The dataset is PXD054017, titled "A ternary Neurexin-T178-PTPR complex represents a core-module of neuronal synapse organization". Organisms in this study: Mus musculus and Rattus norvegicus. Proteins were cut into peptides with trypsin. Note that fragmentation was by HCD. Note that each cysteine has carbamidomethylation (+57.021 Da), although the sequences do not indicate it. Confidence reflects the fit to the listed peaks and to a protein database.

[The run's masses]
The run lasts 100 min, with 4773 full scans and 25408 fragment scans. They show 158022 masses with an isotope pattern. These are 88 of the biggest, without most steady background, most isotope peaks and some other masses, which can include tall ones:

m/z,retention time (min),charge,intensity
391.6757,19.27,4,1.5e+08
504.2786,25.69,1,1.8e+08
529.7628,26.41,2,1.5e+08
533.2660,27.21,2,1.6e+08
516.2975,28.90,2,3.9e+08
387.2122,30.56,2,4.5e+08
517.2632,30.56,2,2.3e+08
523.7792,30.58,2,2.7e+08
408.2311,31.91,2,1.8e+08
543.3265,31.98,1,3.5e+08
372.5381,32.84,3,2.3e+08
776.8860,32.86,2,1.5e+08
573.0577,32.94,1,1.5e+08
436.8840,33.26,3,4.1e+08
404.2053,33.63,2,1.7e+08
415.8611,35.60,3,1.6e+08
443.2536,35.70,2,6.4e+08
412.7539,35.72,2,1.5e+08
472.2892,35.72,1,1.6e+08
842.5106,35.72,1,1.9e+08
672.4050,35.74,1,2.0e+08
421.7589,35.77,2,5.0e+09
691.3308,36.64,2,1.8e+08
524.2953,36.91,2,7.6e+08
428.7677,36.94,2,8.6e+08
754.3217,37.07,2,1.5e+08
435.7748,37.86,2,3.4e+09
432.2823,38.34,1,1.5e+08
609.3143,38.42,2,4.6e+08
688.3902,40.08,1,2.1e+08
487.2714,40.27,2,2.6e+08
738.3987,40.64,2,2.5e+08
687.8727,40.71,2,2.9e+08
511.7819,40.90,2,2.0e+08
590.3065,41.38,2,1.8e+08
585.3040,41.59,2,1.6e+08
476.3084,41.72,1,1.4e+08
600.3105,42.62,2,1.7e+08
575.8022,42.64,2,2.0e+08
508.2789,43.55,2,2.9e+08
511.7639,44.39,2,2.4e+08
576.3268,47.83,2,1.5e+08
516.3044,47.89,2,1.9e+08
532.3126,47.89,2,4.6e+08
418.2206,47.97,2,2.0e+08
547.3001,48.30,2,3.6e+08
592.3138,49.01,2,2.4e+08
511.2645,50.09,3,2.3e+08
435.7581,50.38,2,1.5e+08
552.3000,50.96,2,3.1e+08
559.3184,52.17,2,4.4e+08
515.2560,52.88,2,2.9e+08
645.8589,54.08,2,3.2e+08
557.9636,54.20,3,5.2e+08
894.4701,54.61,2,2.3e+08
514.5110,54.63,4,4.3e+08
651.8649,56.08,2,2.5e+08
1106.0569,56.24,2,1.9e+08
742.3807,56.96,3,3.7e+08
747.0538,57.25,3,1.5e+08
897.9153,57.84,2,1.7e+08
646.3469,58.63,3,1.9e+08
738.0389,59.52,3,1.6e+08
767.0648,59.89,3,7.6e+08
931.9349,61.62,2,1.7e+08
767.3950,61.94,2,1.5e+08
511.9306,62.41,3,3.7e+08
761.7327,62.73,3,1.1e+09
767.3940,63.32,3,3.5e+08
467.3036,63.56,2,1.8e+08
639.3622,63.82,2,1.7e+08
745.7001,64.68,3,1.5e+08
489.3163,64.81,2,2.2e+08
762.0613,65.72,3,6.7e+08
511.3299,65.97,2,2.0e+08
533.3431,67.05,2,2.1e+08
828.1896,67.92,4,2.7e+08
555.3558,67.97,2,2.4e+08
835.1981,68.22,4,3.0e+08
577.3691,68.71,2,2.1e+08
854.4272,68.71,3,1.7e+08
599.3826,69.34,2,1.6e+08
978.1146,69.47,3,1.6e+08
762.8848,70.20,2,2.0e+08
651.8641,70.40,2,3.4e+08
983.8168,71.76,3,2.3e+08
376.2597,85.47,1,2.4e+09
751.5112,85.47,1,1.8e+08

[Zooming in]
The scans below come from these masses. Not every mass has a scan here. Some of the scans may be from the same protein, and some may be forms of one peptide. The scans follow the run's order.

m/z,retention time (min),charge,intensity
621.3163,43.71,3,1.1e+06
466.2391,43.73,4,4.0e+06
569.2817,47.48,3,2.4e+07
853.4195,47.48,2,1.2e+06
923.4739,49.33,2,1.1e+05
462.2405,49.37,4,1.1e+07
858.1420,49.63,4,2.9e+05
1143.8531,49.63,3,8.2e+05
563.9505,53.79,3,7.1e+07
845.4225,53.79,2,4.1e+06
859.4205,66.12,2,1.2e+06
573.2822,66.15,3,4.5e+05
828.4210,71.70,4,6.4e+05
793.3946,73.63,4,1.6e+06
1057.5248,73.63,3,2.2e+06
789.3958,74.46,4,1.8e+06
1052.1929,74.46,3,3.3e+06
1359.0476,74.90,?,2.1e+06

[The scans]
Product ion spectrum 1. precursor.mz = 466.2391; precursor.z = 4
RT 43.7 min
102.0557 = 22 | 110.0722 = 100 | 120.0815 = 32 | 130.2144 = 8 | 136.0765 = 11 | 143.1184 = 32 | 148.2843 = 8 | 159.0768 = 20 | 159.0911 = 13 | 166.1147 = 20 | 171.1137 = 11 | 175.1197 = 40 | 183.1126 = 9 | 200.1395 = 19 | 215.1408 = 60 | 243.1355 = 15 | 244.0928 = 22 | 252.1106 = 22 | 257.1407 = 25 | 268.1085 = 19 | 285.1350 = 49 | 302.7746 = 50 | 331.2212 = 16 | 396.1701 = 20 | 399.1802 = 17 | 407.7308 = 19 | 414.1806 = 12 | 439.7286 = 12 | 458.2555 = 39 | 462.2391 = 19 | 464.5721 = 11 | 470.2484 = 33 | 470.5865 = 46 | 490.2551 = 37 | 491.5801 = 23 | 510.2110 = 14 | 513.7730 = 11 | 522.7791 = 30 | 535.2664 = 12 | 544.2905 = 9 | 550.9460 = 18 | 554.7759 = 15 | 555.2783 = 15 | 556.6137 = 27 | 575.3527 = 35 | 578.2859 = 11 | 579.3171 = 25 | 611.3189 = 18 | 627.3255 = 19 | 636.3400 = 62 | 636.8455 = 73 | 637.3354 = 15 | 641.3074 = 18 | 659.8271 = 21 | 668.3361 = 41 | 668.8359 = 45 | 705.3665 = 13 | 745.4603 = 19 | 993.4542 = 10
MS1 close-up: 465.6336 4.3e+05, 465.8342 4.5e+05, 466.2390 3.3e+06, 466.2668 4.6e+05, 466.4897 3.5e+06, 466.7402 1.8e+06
Marked peaks:
175.1197	y1 +R
331.2212	y2 +R
166.1147	y2(2+)
439.7286	y7(2+)
490.2551	y8(2+) +T
554.7759	y9(2+) +E
611.3189	y10(2+) +I
668.3361	y11(2+) +N
491.5801	y12(3+) +H
243.1355	b2 +LE
641.3074	b5 +FHN
544.2905	y4-NH3
407.7308	y7-CH4SO(2+)
458.2555	y8-CH4SO(2+)
522.7791	y9-CH4SO(2+)
579.3171	y10-CH4SO(2+)
636.3400	y11-CH4SO(2+)
659.8271	y11-NH3(2+)
215.1408	a2
396.1701	internal-EFH-H2O
399.1802	internal-FHN
414.1806	internal-EFH
102.0557	Imm-E
110.0722	Imm-H
120.0815	Imm-F
555.2783	y9(2+) isotope
636.8455	y11-CH4SO(2+) isotope
668.8359	y11(2+) isotope
Candidate peptides:
- LEFHNIETGIM(+15.99)TERR	0.99

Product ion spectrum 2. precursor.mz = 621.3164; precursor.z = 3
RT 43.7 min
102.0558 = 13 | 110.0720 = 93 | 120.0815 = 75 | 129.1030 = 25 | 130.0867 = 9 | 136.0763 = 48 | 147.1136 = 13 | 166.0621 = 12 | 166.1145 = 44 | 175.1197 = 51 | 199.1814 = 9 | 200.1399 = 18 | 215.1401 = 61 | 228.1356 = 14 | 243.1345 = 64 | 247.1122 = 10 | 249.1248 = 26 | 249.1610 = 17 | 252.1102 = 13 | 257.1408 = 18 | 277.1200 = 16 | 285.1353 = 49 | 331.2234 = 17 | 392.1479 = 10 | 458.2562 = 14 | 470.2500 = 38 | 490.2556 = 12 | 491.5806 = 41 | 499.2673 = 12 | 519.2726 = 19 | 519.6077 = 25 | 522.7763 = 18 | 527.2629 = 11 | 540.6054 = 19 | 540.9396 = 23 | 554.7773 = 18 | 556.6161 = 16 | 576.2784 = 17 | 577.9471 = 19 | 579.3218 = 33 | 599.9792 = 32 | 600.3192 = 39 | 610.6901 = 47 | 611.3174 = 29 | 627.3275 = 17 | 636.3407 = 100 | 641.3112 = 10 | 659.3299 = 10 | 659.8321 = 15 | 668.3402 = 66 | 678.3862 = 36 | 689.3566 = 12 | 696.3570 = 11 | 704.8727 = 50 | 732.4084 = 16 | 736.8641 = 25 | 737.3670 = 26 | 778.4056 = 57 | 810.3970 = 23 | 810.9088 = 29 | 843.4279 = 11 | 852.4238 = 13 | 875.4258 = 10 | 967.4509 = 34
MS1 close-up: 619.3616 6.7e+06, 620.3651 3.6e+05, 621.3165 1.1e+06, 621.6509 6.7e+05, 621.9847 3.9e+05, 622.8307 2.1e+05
Same neutral mass as scan 1, in a different charge state and at about the same time. The peaks in common include scan 1's y1, y2, y2(2+), y8(2+), y9(2+), y10(2+), y11(2+) and y12(3+).
Marked peaks:
175.1197	y1 +R
331.2234	y2 +R
166.1145	y2(2+)
490.2556	y8(2+)
554.7773	y9(2+) +E
611.3174	y10(2+) +I
668.3402	y11(2+) +N
736.8641	y12(2+) +H
491.5806	y12(3+)
810.3970	y13(2+) +F
540.6054	y13(3+)
243.1345	b2 +LE
527.2629	b4 +FH
641.3112	b5 +N
458.2562	y8-CH4SO(2+)
522.7763	y9-CH4SO(2+)
579.3218	y10-CH4SO(2+)
636.3407	y11-CH4SO(2+)
659.3299	y11-H2O(2+)
659.8321	y11-NH3(2+)
704.8727	y12-CH4SO(2+)
778.4056	y13-CH4SO(2+)
737.3670	b6-NH3
967.4509	b8-NH3
215.1401	a2
499.2673	a4
599.9792	precursor-CH4SO(3+)
102.0558	Imm-E
110.0720	Imm-H
120.0815	Imm-F
540.9396	y13(3+) isotope
600.3192	precursor-CH4SO(3+) isotope
Candidate peptides:
- LEFHNIETGIM(+15.99)TERR	0.99

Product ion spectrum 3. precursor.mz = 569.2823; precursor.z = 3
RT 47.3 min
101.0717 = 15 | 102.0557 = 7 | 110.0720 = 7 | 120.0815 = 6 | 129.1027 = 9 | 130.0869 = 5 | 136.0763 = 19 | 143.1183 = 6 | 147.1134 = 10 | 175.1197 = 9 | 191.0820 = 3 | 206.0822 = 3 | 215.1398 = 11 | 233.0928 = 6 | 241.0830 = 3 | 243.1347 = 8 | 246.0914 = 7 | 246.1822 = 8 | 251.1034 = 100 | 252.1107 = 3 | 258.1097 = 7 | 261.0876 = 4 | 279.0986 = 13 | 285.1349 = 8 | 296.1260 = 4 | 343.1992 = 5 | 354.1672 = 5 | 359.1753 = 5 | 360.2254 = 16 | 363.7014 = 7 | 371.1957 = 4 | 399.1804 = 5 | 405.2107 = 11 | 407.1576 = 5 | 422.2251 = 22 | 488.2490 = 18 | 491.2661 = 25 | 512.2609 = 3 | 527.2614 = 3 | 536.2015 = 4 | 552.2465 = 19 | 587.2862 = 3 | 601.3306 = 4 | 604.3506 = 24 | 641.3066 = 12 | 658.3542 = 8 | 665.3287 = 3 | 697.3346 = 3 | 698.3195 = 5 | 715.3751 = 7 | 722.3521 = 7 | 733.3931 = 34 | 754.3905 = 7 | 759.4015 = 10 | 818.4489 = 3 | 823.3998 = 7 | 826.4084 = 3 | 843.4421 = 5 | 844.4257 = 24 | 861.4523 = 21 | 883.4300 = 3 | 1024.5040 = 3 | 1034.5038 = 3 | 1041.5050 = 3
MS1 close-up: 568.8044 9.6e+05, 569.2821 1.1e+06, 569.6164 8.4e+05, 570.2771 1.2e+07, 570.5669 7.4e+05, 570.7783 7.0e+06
Against scan 1, the neutral mass is about 156.10 Da lighter. Recurring here: scan 1's b2, b5 and y1.
Marked peaks:
175.1197	y1 +R
405.2107	y3 +TE
552.2465	y4 +M(+15.99)
665.3287	y5 +I
722.3521	y6 +G
823.3998	y7 +T
243.1347	b2 +LE
527.2614	b4 +FH
641.3066	b5 +N
754.3905	b6 +I
883.4300	b7 +E
1041.5050	b9 +TG
488.2490	y4-CH4SO
601.3306	y5-CH4SO
658.3542	y6-CH4SO
759.4015	y7-CH4SO
215.1398	a2
102.0557	Imm-E
110.0720	Imm-H
120.0815	Imm-F
Candidate peptides:
- LEFHNIETGIM(+15.99)TER	0.99
Looks chimeric with: DYQELMNVK, 2+, precursor 570.28. Ions: y1 147.1134, y2 246.1822, b2 279.0986, y3 360.2254, b3 407.1576, y4 491.2661, b4 536.2015, y5 604.3506, y6 733.3931, y7 861.4523

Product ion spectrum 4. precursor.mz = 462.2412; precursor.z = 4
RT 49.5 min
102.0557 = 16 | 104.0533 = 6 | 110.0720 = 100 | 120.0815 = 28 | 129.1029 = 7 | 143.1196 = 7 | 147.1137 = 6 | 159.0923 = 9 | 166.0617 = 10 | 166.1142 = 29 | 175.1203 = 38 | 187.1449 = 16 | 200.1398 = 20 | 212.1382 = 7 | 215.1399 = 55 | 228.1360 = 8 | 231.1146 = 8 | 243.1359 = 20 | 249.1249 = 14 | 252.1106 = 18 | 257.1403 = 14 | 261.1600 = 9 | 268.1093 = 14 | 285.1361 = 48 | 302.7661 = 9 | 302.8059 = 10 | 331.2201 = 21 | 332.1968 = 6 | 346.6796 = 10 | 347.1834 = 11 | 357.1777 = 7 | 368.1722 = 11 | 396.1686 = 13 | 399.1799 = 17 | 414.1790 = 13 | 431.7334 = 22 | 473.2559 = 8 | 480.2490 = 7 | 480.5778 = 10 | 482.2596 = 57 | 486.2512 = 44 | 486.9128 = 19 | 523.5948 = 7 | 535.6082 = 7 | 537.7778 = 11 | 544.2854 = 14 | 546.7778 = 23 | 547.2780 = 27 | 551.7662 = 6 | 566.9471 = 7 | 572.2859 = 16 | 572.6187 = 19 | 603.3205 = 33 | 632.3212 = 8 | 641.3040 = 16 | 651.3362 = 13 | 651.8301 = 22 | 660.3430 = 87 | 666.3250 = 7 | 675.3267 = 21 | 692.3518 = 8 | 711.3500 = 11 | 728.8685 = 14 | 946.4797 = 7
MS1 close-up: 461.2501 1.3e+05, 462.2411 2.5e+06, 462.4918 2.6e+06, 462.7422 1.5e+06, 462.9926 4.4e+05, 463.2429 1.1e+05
Against scan 1, the neutral mass is about 15.99 Da lighter. Recurring here: scan 1's b2, b5, y1, y2 and y2(2+). Moved by the same mass, divided by the ion's charge: scan 1's y7(2+) to 431.7334, y8(2+) to 482.2596, y9(2+) to 546.7778, y10(2+) to 603.3205, y11(2+) to 660.3430.
Marked peaks:
175.1203	y1 +R
331.2201	y2 +R
166.1142	y2(2+)
692.3518	y5 +MTE
346.6796	y5(2+)
431.7334	y7(2+) +GI
482.2596	y8(2+) +T
546.7778	y9(2+) +E
603.3205	y10(2+) +I
660.3430	y11(2+) +N
728.8685	y12(2+) +H
486.2512	y12(3+)
243.1359	b2 +LE
641.3040	b5 +FHN
544.2854	y4-NH3
675.3267	y5-NH3
946.4797	y8-NH3
473.2559	y8-H2O(2+)
537.7778	y9-H2O(2+)
651.3362	y11-H2O(2+)
651.8301	y11-NH3(2+)
215.1399	a2
200.1398	internal-NI-CO
228.1360	internal-NI
252.1106	internal-HN
257.1403	internal-FH-CO
285.1361	internal-FH
357.1777	internal-NIE
396.1686	internal-EFH-H2O
399.1799	internal-FHN
414.1790	internal-EFH
102.0557	Imm-E
104.0533	Imm-M
110.0720	Imm-H
120.0815	Imm-F
547.2780	y9(2+) isotope
Candidate peptides:
- LEFHNIETGIMTERR	0.99

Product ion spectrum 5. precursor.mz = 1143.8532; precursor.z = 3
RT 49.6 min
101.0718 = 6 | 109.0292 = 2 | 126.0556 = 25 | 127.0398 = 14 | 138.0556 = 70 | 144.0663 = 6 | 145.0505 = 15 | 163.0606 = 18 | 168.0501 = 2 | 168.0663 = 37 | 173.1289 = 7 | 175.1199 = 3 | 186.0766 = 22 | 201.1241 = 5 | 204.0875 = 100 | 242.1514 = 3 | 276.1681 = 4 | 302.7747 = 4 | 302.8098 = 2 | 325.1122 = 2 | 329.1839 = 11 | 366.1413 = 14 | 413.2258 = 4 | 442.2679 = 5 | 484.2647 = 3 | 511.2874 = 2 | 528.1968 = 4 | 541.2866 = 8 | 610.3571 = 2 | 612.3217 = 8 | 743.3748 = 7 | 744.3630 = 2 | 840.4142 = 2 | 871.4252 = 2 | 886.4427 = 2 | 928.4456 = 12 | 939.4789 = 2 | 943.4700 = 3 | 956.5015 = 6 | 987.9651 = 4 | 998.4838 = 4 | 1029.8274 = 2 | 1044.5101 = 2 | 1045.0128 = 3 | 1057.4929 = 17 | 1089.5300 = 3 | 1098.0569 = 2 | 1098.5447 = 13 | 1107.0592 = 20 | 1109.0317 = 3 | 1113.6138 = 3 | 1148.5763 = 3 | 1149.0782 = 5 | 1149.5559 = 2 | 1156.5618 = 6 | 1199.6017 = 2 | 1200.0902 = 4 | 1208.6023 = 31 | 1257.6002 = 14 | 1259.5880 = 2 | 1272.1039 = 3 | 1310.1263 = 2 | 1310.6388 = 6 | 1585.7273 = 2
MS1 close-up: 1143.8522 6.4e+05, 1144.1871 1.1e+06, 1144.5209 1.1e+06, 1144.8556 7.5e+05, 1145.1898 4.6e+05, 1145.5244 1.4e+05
Marked peaks:
175.1199	y1 +R
276.1681	y2 +T
413.2258	y3 +H
484.2647	y4 +A
541.2866	y5 +G
612.3217	y6 +A
871.4252	y8 +QM
928.4456	y9 +G
1057.4929	y10 +E
1156.5618	y11 +V
1257.6002	y12 +T
201.1241	b2 +SL
329.1839	b3 +Q
442.2679	b4 +L
956.5015	b9
998.4838	y19-NH3(2+)
511.2874	b5-H2O
610.3571	b6-H2O
840.4142	b8-NH3
939.4789	b9-NH3
173.1289	a2
138.0556	oxonium HexNAc fragment
144.0663	oxonium HexNAc fragment
168.0663	oxonium HexNAc-2H2O
186.0766	oxonium HexNAc-H2O
204.0875	oxonium HexNAc
366.1413	oxonium HexHexNAc
528.1968	oxonium Hex2HexNAc
1107.0592	Y0(2+)
1208.6023	Y1(2+)
1310.1263	Y2(2+)
242.1514	internal-LQ
101.0718	Imm-Q
1310.6388	Y2(2+) isotope
Candidate peptides:
- SLQLSVDNVTVEGQMAGAHTR with an N-glycan of about 1216 Da, composition not settled	0.90

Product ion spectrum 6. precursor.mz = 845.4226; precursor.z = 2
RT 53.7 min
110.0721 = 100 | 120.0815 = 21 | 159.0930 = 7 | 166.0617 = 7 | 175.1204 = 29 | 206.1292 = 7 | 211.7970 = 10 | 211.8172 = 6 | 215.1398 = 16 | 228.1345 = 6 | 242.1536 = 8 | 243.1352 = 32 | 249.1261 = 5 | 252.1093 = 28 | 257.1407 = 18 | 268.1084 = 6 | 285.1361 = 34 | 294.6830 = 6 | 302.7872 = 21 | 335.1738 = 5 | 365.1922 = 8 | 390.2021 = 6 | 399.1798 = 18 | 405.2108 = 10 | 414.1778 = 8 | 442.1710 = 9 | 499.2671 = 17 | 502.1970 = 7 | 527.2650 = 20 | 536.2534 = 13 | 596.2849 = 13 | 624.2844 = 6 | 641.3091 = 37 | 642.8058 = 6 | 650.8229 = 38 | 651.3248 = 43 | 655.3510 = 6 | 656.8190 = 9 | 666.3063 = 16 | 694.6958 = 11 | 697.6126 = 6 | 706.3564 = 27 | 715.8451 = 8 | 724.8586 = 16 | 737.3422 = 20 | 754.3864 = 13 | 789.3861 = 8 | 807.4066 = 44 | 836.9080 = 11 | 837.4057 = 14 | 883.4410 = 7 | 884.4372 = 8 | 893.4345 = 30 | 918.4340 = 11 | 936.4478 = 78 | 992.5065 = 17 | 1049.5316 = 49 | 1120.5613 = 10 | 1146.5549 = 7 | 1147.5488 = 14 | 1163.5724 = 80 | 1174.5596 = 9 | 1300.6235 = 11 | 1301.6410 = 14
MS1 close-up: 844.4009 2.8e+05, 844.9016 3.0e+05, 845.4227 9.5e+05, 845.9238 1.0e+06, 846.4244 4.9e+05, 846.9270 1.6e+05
Compared with scan 3, the neutral mass is about 15.99 Da lighter. The peaks in common include that scan's b2, b4, b5, b6, b7, y1 and y3. Moved by the same mass: that scan's y4 to 536.2534, y6 to 706.3564, y7 to 807.4066.
Marked peaks:
175.1204	y1 +R
405.2108	y3 +TE
536.2534	y4 +M
706.3564	y6 +GI
807.4066	y7 +T
936.4478	y8 +E
1049.5316	y9 +I
1163.5724	y10 +N
1300.6235	y11 +H
650.8229	y11(2+)
243.1352	b2 +LE
390.2021	b3 +F
527.2650	b4 +H
641.3091	b5 +N
754.3864	b6 +I
883.4410	b7 +E
789.3861	y7-H2O
918.4340	y8-H2O
1146.5549	y10-NH3
715.8451	y12-NH3(2+)
624.2844	b5-NH3
215.1398	a2
499.2671	a4
836.9080	precursor-NH3(2+)
228.1345	internal-NI
252.1093	internal-HN
257.1407	internal-FH-CO
285.1361	internal-FH
365.1922	internal-HNI
399.1798	internal-FHN
414.1778	internal-EFH
110.0721	Imm-H
120.0815	Imm-F
651.3248	y11(2+) isotope
837.4057	precursor-NH3(2+) isotope
Candidate peptides:
- LEFHNIETGIMTER	0.99

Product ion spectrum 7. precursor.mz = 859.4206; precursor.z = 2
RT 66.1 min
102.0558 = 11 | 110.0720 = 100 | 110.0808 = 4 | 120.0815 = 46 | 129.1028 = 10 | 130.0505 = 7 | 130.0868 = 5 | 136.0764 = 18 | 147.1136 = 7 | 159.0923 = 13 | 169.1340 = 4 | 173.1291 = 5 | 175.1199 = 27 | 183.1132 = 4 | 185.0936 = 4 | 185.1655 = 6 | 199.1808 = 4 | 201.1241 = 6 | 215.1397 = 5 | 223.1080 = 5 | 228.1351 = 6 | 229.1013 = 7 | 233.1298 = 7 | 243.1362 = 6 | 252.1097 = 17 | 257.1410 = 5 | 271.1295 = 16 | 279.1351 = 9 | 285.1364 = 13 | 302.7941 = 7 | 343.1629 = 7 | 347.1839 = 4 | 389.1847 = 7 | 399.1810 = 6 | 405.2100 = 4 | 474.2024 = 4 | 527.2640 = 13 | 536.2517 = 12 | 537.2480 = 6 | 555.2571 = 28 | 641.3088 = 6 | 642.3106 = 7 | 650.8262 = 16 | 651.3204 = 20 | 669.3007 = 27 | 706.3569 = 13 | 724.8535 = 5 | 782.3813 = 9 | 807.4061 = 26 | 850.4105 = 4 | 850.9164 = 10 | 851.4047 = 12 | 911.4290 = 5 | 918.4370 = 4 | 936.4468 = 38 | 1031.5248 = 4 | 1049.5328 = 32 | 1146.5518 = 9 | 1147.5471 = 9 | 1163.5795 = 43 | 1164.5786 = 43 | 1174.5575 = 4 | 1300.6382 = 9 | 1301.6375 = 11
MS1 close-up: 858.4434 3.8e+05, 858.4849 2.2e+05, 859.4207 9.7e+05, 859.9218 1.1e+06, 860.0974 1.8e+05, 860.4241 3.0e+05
Relative to scan 6, the neutral mass is about 28.00 Da heavier. Recurring here: that scan's y4, y6, y7, y8, y9, y10, y11 and y11(2+). Shifted by that mass: scan 6's b2 to 271.1295, b4 to 555.2571, b5 to 669.3007, b6 to 782.3813, b7 to 911.4290.
Marked peaks:
175.1199	y1 +R
405.2100	y3 +TE
536.2517	y4 +M
706.3569	y6 +GI
807.4061	y7 +T
936.4468	y8 +E
1049.5328	y9 +I
1163.5795	y10 +N
1300.6382	y11 +H
650.8262	y11(2+)
271.1295	b2 +(+27.99)-LE
555.2571	b4 +FH
669.3007	b5 +N
782.3813	b6 +I
911.4290	b7 +E
918.4370	y8-H2O
1031.5248	y9-H2O
1146.5518	y10-NH3
642.3106	y11-NH3(2+)
537.2480	b4-H2O
1164.5786	b10-H2O
243.1362	a2
527.2640	a4
641.3088	a5
850.4105	precursor-H2O(2+)
228.1351	internal-NI
252.1097	internal-HN
257.1410	internal-FH-CO
285.1364	internal-FH
399.1810	internal-FHN
102.0558	Imm-E
110.0720	Imm-H
120.0815	Imm-F
1147.5471	y10-NH3 isotope
1301.6375	y11 isotope
Candidate peptides:
- (+27.99)-LEFHNIETGIMTER	0.85

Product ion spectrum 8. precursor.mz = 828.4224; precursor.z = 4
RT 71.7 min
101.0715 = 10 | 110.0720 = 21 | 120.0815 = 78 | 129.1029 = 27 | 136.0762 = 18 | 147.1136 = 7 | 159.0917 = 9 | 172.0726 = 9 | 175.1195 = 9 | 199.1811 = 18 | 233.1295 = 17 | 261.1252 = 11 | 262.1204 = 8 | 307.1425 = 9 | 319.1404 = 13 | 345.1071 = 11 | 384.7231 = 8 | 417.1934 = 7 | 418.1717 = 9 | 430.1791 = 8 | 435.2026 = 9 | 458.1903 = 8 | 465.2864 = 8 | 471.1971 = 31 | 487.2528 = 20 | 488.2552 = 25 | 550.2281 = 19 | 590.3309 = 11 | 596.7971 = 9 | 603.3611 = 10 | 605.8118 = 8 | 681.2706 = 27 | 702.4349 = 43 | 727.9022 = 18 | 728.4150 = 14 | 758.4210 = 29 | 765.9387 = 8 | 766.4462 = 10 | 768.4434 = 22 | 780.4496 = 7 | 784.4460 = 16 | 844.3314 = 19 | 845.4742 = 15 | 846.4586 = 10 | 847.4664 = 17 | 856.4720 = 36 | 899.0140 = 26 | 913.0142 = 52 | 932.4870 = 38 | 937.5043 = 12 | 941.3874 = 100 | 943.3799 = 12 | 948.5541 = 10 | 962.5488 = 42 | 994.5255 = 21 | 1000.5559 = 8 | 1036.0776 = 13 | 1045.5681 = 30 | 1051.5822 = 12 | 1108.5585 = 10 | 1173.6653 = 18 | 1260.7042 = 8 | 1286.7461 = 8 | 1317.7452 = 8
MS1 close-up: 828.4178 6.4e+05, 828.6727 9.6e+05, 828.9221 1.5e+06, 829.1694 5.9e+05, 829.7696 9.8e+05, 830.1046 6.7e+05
Marked peaks:
147.1136	y1 +K
307.1425	y2 +C
435.2026	y3 +Q
550.2281	y4 +D
681.2706	y5 +M
844.3314	y6 +Y
941.3874	y7 +P
471.1971	y7(2+)
603.3611	b5
702.4349	b6 +V
1000.5559	b9 +PSN
1260.7042	b11 +FI
1317.7452	b12 +G
727.9022	b13(2+) +H
784.4460	b14(2+) +L
856.4720	b16(2+) +SG
913.0142	b17(2+) +L
962.5488	b18(2+) +V
1036.0776	b19(2+) +F
129.1029	y1-H2O
417.1934	y3-H2O
418.1717	y3-NH3
847.4664	b16-H2O(2+)
172.0726	internal-NG
233.1295	internal-PY-CO
261.1252	internal-PY
262.1204	internal-NF
319.1404	internal-FNG
101.0715	Imm-Q
110.0720	Imm-H
120.0815	Imm-F
136.0762	Imm-Y
Candidate peptides:
- RFISVVPSNFIGHLSGLVFNGQPYMDQCK	0.99
Looks chimeric with: IITHPNFNGNTLDNDIMLIKLSSPATLNSR, 4+, precursor 828.19. Ions: y1 175.1195, b4 465.2864, y5 590.3309, y7 758.4210, y9 932.4870, y10 1045.5681, b10 1108.5585, y11 1173.6653, y12 1286.7461

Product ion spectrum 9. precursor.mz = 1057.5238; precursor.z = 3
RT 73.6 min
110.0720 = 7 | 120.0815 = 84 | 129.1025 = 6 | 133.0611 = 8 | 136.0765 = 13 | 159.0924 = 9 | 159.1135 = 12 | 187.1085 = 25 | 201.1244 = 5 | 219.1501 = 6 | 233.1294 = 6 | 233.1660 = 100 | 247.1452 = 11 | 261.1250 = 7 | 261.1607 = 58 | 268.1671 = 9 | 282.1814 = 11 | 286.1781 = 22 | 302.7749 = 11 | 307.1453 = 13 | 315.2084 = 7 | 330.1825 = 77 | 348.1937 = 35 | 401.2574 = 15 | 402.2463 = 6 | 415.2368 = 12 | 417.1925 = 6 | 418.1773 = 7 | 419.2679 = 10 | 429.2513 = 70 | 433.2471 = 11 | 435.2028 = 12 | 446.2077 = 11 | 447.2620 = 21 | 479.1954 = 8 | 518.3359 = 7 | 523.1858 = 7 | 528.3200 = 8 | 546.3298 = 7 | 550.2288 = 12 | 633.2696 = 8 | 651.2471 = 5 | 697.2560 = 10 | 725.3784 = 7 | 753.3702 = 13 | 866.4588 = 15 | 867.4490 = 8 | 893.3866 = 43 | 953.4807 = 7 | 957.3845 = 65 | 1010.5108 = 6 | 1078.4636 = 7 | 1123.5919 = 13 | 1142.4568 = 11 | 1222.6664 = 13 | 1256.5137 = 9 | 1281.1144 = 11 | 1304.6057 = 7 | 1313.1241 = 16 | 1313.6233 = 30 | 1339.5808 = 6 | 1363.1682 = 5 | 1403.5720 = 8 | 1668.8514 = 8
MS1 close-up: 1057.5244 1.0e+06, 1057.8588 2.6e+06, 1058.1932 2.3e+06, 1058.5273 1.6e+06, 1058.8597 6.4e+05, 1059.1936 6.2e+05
Against scan 8, the neutral mass is about 140.11 Da lighter. Recurring here: scan 8's y2, y3 and y4.
Marked peaks:
307.1453	y2 +CK
435.2028	y3 +Q
550.2288	y4 +D
697.2560	y5 +M(+15.99)
957.3845	y7 +PY
479.1954	y7(2+)
1142.4568	y9 +GQ
1256.5137	y10 +N
1403.5720	y11 +F
1313.1241	y23(2+)
261.1607	b2 +FI
348.1937	b3 +S
447.2620	b4 +V
546.3298	b5 +V
129.1025	y1-H2O
417.1925	y3-H2O
418.1773	y3-NH3
633.2696	y5-CH4SO
893.3866	y7-CH4SO
1078.4636	y9-CH4SO
1339.5808	y11-CH4SO
1281.1144	y23-CH4SO(2+)
1304.6057	y23-NH3(2+)
330.1825	b3-H2O
429.2513	b4-H2O
528.3200	b5-H2O
233.1660	a2
419.2679	a4
518.3359	a5
159.1135	internal-SV-CO
187.1085	internal-SV
201.1244	internal-IS
219.1501	internal-VF-CO
233.1294	internal-PY-CO
247.1452	internal-VF
261.1250	internal-PY
268.1671	internal-SVV-H2O
286.1781	internal-SVV
446.2077	internal-PSNF
523.1858	internal-PYM(+15.99)D
651.2471	internal-PYM(+15.99)DQ
110.0720	Imm-H
120.0815	Imm-F
136.0765	Imm-Y
1313.6233	y23(2+) isotope
Candidate peptides:
- FISVVPSNFIGHLSGLVFNGQPYM(+15.99)DQCK	0.90

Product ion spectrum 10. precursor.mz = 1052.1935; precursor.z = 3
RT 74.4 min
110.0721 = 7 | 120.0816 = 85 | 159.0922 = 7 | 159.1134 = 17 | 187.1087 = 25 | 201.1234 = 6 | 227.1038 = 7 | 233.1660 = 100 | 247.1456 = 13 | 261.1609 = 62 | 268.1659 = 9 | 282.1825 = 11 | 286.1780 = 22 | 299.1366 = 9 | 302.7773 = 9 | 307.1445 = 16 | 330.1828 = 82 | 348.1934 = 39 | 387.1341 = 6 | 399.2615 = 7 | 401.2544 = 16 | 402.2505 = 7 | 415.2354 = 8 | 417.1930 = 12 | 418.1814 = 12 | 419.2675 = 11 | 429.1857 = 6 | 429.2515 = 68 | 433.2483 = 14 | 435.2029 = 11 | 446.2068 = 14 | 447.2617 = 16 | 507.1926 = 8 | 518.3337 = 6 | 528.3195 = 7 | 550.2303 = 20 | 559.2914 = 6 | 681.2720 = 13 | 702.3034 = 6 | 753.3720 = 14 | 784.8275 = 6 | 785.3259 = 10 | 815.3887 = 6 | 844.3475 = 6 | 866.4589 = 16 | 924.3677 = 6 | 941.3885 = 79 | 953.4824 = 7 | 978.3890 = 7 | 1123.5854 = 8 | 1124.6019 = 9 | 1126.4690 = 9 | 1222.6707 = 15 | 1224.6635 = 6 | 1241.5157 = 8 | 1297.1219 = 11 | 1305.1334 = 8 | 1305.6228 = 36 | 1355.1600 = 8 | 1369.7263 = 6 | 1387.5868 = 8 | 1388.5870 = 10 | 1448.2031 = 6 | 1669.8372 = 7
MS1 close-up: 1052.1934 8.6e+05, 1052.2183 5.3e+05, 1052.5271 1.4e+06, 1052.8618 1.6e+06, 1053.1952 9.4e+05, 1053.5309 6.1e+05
Relative to scan 9, the neutral mass is about 15.99 Da lighter. Recurring here: that scan's b2, b3, b4, y2, y3 and y4. Moved by the same mass, divided by the ion's charge: scan 9's y5 to 681.2720, y7 to 941.3885, y9 to 1126.4690, y11 to 1387.5868, y23(2+) to 1305.1334.
Marked peaks:
307.1445	y2 +CK
435.2029	y3 +Q
550.2303	y4 +D
681.2720	y5 +M
941.3885	y7 +PY
1126.4690	y9 +GQ
1387.5868	y11 +FN
1305.1334	y23(2+)
261.1609	b2 +FI
348.1934	b3 +S
447.2617	b4 +V
417.1930	y3-H2O
418.1814	y3-NH3
924.3677	y7-NH3
330.1828	b3-H2O
429.2515	b4-H2O
528.3195	b5-H2O
233.1660	a2
419.2675	a4
159.1134	internal-SV-CO
187.1087	internal-SV
201.1234	internal-IS
247.1456	internal-VF
268.1659	internal-SVV-H2O
286.1780	internal-SVV
299.1366	internal-PSN
399.2615	internal-ISVV
446.2068	internal-PSNF
507.1926	internal-PYMD
559.2914	internal-PSNFI
110.0721	Imm-H
120.0816	Imm-F
1388.5870	y11 isotope
Candidate peptides:
- FISVVPSNFIGHLSGLVFNGQPYMDQCK	0.90

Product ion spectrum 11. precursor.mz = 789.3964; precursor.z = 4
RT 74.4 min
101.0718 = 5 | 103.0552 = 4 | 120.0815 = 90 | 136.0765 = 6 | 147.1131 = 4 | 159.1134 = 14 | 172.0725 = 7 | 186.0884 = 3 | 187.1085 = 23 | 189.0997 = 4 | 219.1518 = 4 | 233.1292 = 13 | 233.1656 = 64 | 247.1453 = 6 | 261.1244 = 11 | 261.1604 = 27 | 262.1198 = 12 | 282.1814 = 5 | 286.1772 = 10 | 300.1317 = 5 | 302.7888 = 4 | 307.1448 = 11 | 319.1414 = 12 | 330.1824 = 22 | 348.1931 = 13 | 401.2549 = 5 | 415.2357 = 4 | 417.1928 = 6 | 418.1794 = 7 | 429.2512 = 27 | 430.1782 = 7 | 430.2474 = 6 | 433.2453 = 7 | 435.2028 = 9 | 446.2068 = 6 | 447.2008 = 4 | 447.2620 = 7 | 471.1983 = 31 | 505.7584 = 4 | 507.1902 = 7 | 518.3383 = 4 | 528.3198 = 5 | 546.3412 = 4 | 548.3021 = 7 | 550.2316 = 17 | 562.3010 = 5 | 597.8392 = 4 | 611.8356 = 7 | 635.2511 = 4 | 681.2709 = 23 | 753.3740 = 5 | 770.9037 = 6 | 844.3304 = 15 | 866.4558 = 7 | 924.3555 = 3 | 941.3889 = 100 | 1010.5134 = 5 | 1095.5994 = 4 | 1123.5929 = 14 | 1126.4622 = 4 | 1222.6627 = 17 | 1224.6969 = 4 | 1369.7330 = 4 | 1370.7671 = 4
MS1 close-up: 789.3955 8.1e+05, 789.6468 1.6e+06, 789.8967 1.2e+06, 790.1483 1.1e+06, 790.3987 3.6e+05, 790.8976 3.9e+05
Same neutral mass as scan 10, at another charge and at about the same time. The peaks in common include scan 10's b3, b4, y2, y3, y4, y5, y7 and y9.
Marked peaks:
147.1131	y1 +K
307.1448	y2 +C
435.2028	y3 +Q
550.2316	y4 +D
681.2709	y5 +M
844.3304	y6 +Y
941.3889	y7 +P
471.1983	y7(2+)
1126.4622	y9 +GQ
261.1604	b2 +FI
348.1931	b3 +S
447.2620	b4 +V
417.1928	y3-H2O
418.1794	y3-NH3
924.3555	y7-NH3
330.1824	b3-H2O
429.2512	b4-H2O
528.3198	b5-H2O
233.1656	a2
159.1134	internal-SV-CO
172.0725	internal-NG
186.0884	internal-GQ
187.1085	internal-SV
219.1518	internal-VF-CO
233.1292	internal-PY-CO
247.1453	internal-VF
261.1244	internal-PY
262.1198	internal-NF
286.1772	internal-SVV
300.1317	internal-NGQ
319.1414	internal-FNG
446.2068	internal-PSNF
447.2008	internal-FNGQ
507.1902	internal-PYMD
635.2511	internal-PYMDQ
101.0718	Imm-Q
120.0815	Imm-F
136.0765	Imm-Y
Candidate peptides:
- FISVVPSNFIGHLSGLVFNGQPYMDQCK	0.90

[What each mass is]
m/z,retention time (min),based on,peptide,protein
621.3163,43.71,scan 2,LEFHNIETGIM(+15.99)TERR,Nrxn2
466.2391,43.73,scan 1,LEFHNIETGIM(+15.99)TERR,Nrxn2
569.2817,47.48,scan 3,LEFHNIETGIM(+15.99)TER,Nrxn2
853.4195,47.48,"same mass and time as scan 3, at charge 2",LEFHNIETGIM(+15.99)TER,Nrxn2
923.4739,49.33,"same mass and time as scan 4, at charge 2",LEFHNIETGIMTERR,Nrxn2
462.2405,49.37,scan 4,LEFHNIETGIMTERR,Nrxn2
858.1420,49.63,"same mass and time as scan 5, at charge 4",SLQLSVDNVTVEGQMAGAHTR plus an N-glycan near 1216 Da; its composition is open,Nrxn2
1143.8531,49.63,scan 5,SLQLSVDNVTVEGQMAGAHTR plus an N-glycan near 1216 Da; its composition is open,Nrxn2
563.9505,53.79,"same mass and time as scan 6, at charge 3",LEFHNIETGIMTER,Nrxn2
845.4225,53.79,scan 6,LEFHNIETGIMTER,Nrxn2
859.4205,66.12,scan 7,(+27.99)-LEFHNIETGIMTER,Nrxn2
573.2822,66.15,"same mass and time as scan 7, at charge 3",(+27.99)-LEFHNIETGIMTER,Nrxn2
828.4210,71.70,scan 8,RFISVVPSNFIGHLSGLVFNGQPYMDQCK,Nrxn2
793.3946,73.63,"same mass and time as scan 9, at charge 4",FISVVPSNFIGHLSGLVFNGQPYM(+15.99)DQCK,Nrxn2
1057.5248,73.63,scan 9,FISVVPSNFIGHLSGLVFNGQPYM(+15.99)DQCK,Nrxn2
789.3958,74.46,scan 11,FISVVPSNFIGHLSGLVFNGQPYMDQCK,Nrxn2
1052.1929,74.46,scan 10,FISVVPSNFIGHLSGLVFNGQPYMDQCK,Nrxn2
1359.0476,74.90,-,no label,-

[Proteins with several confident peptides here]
- Scans 1, 2, 3, 4, 5, 6, 7, 8, 9, 10 and 11: 5 peptides of Neurexin-2 (Nrxn2, Q63374, Rattus norvegicus). These scans cover residues 837-900 of its 1715 residues.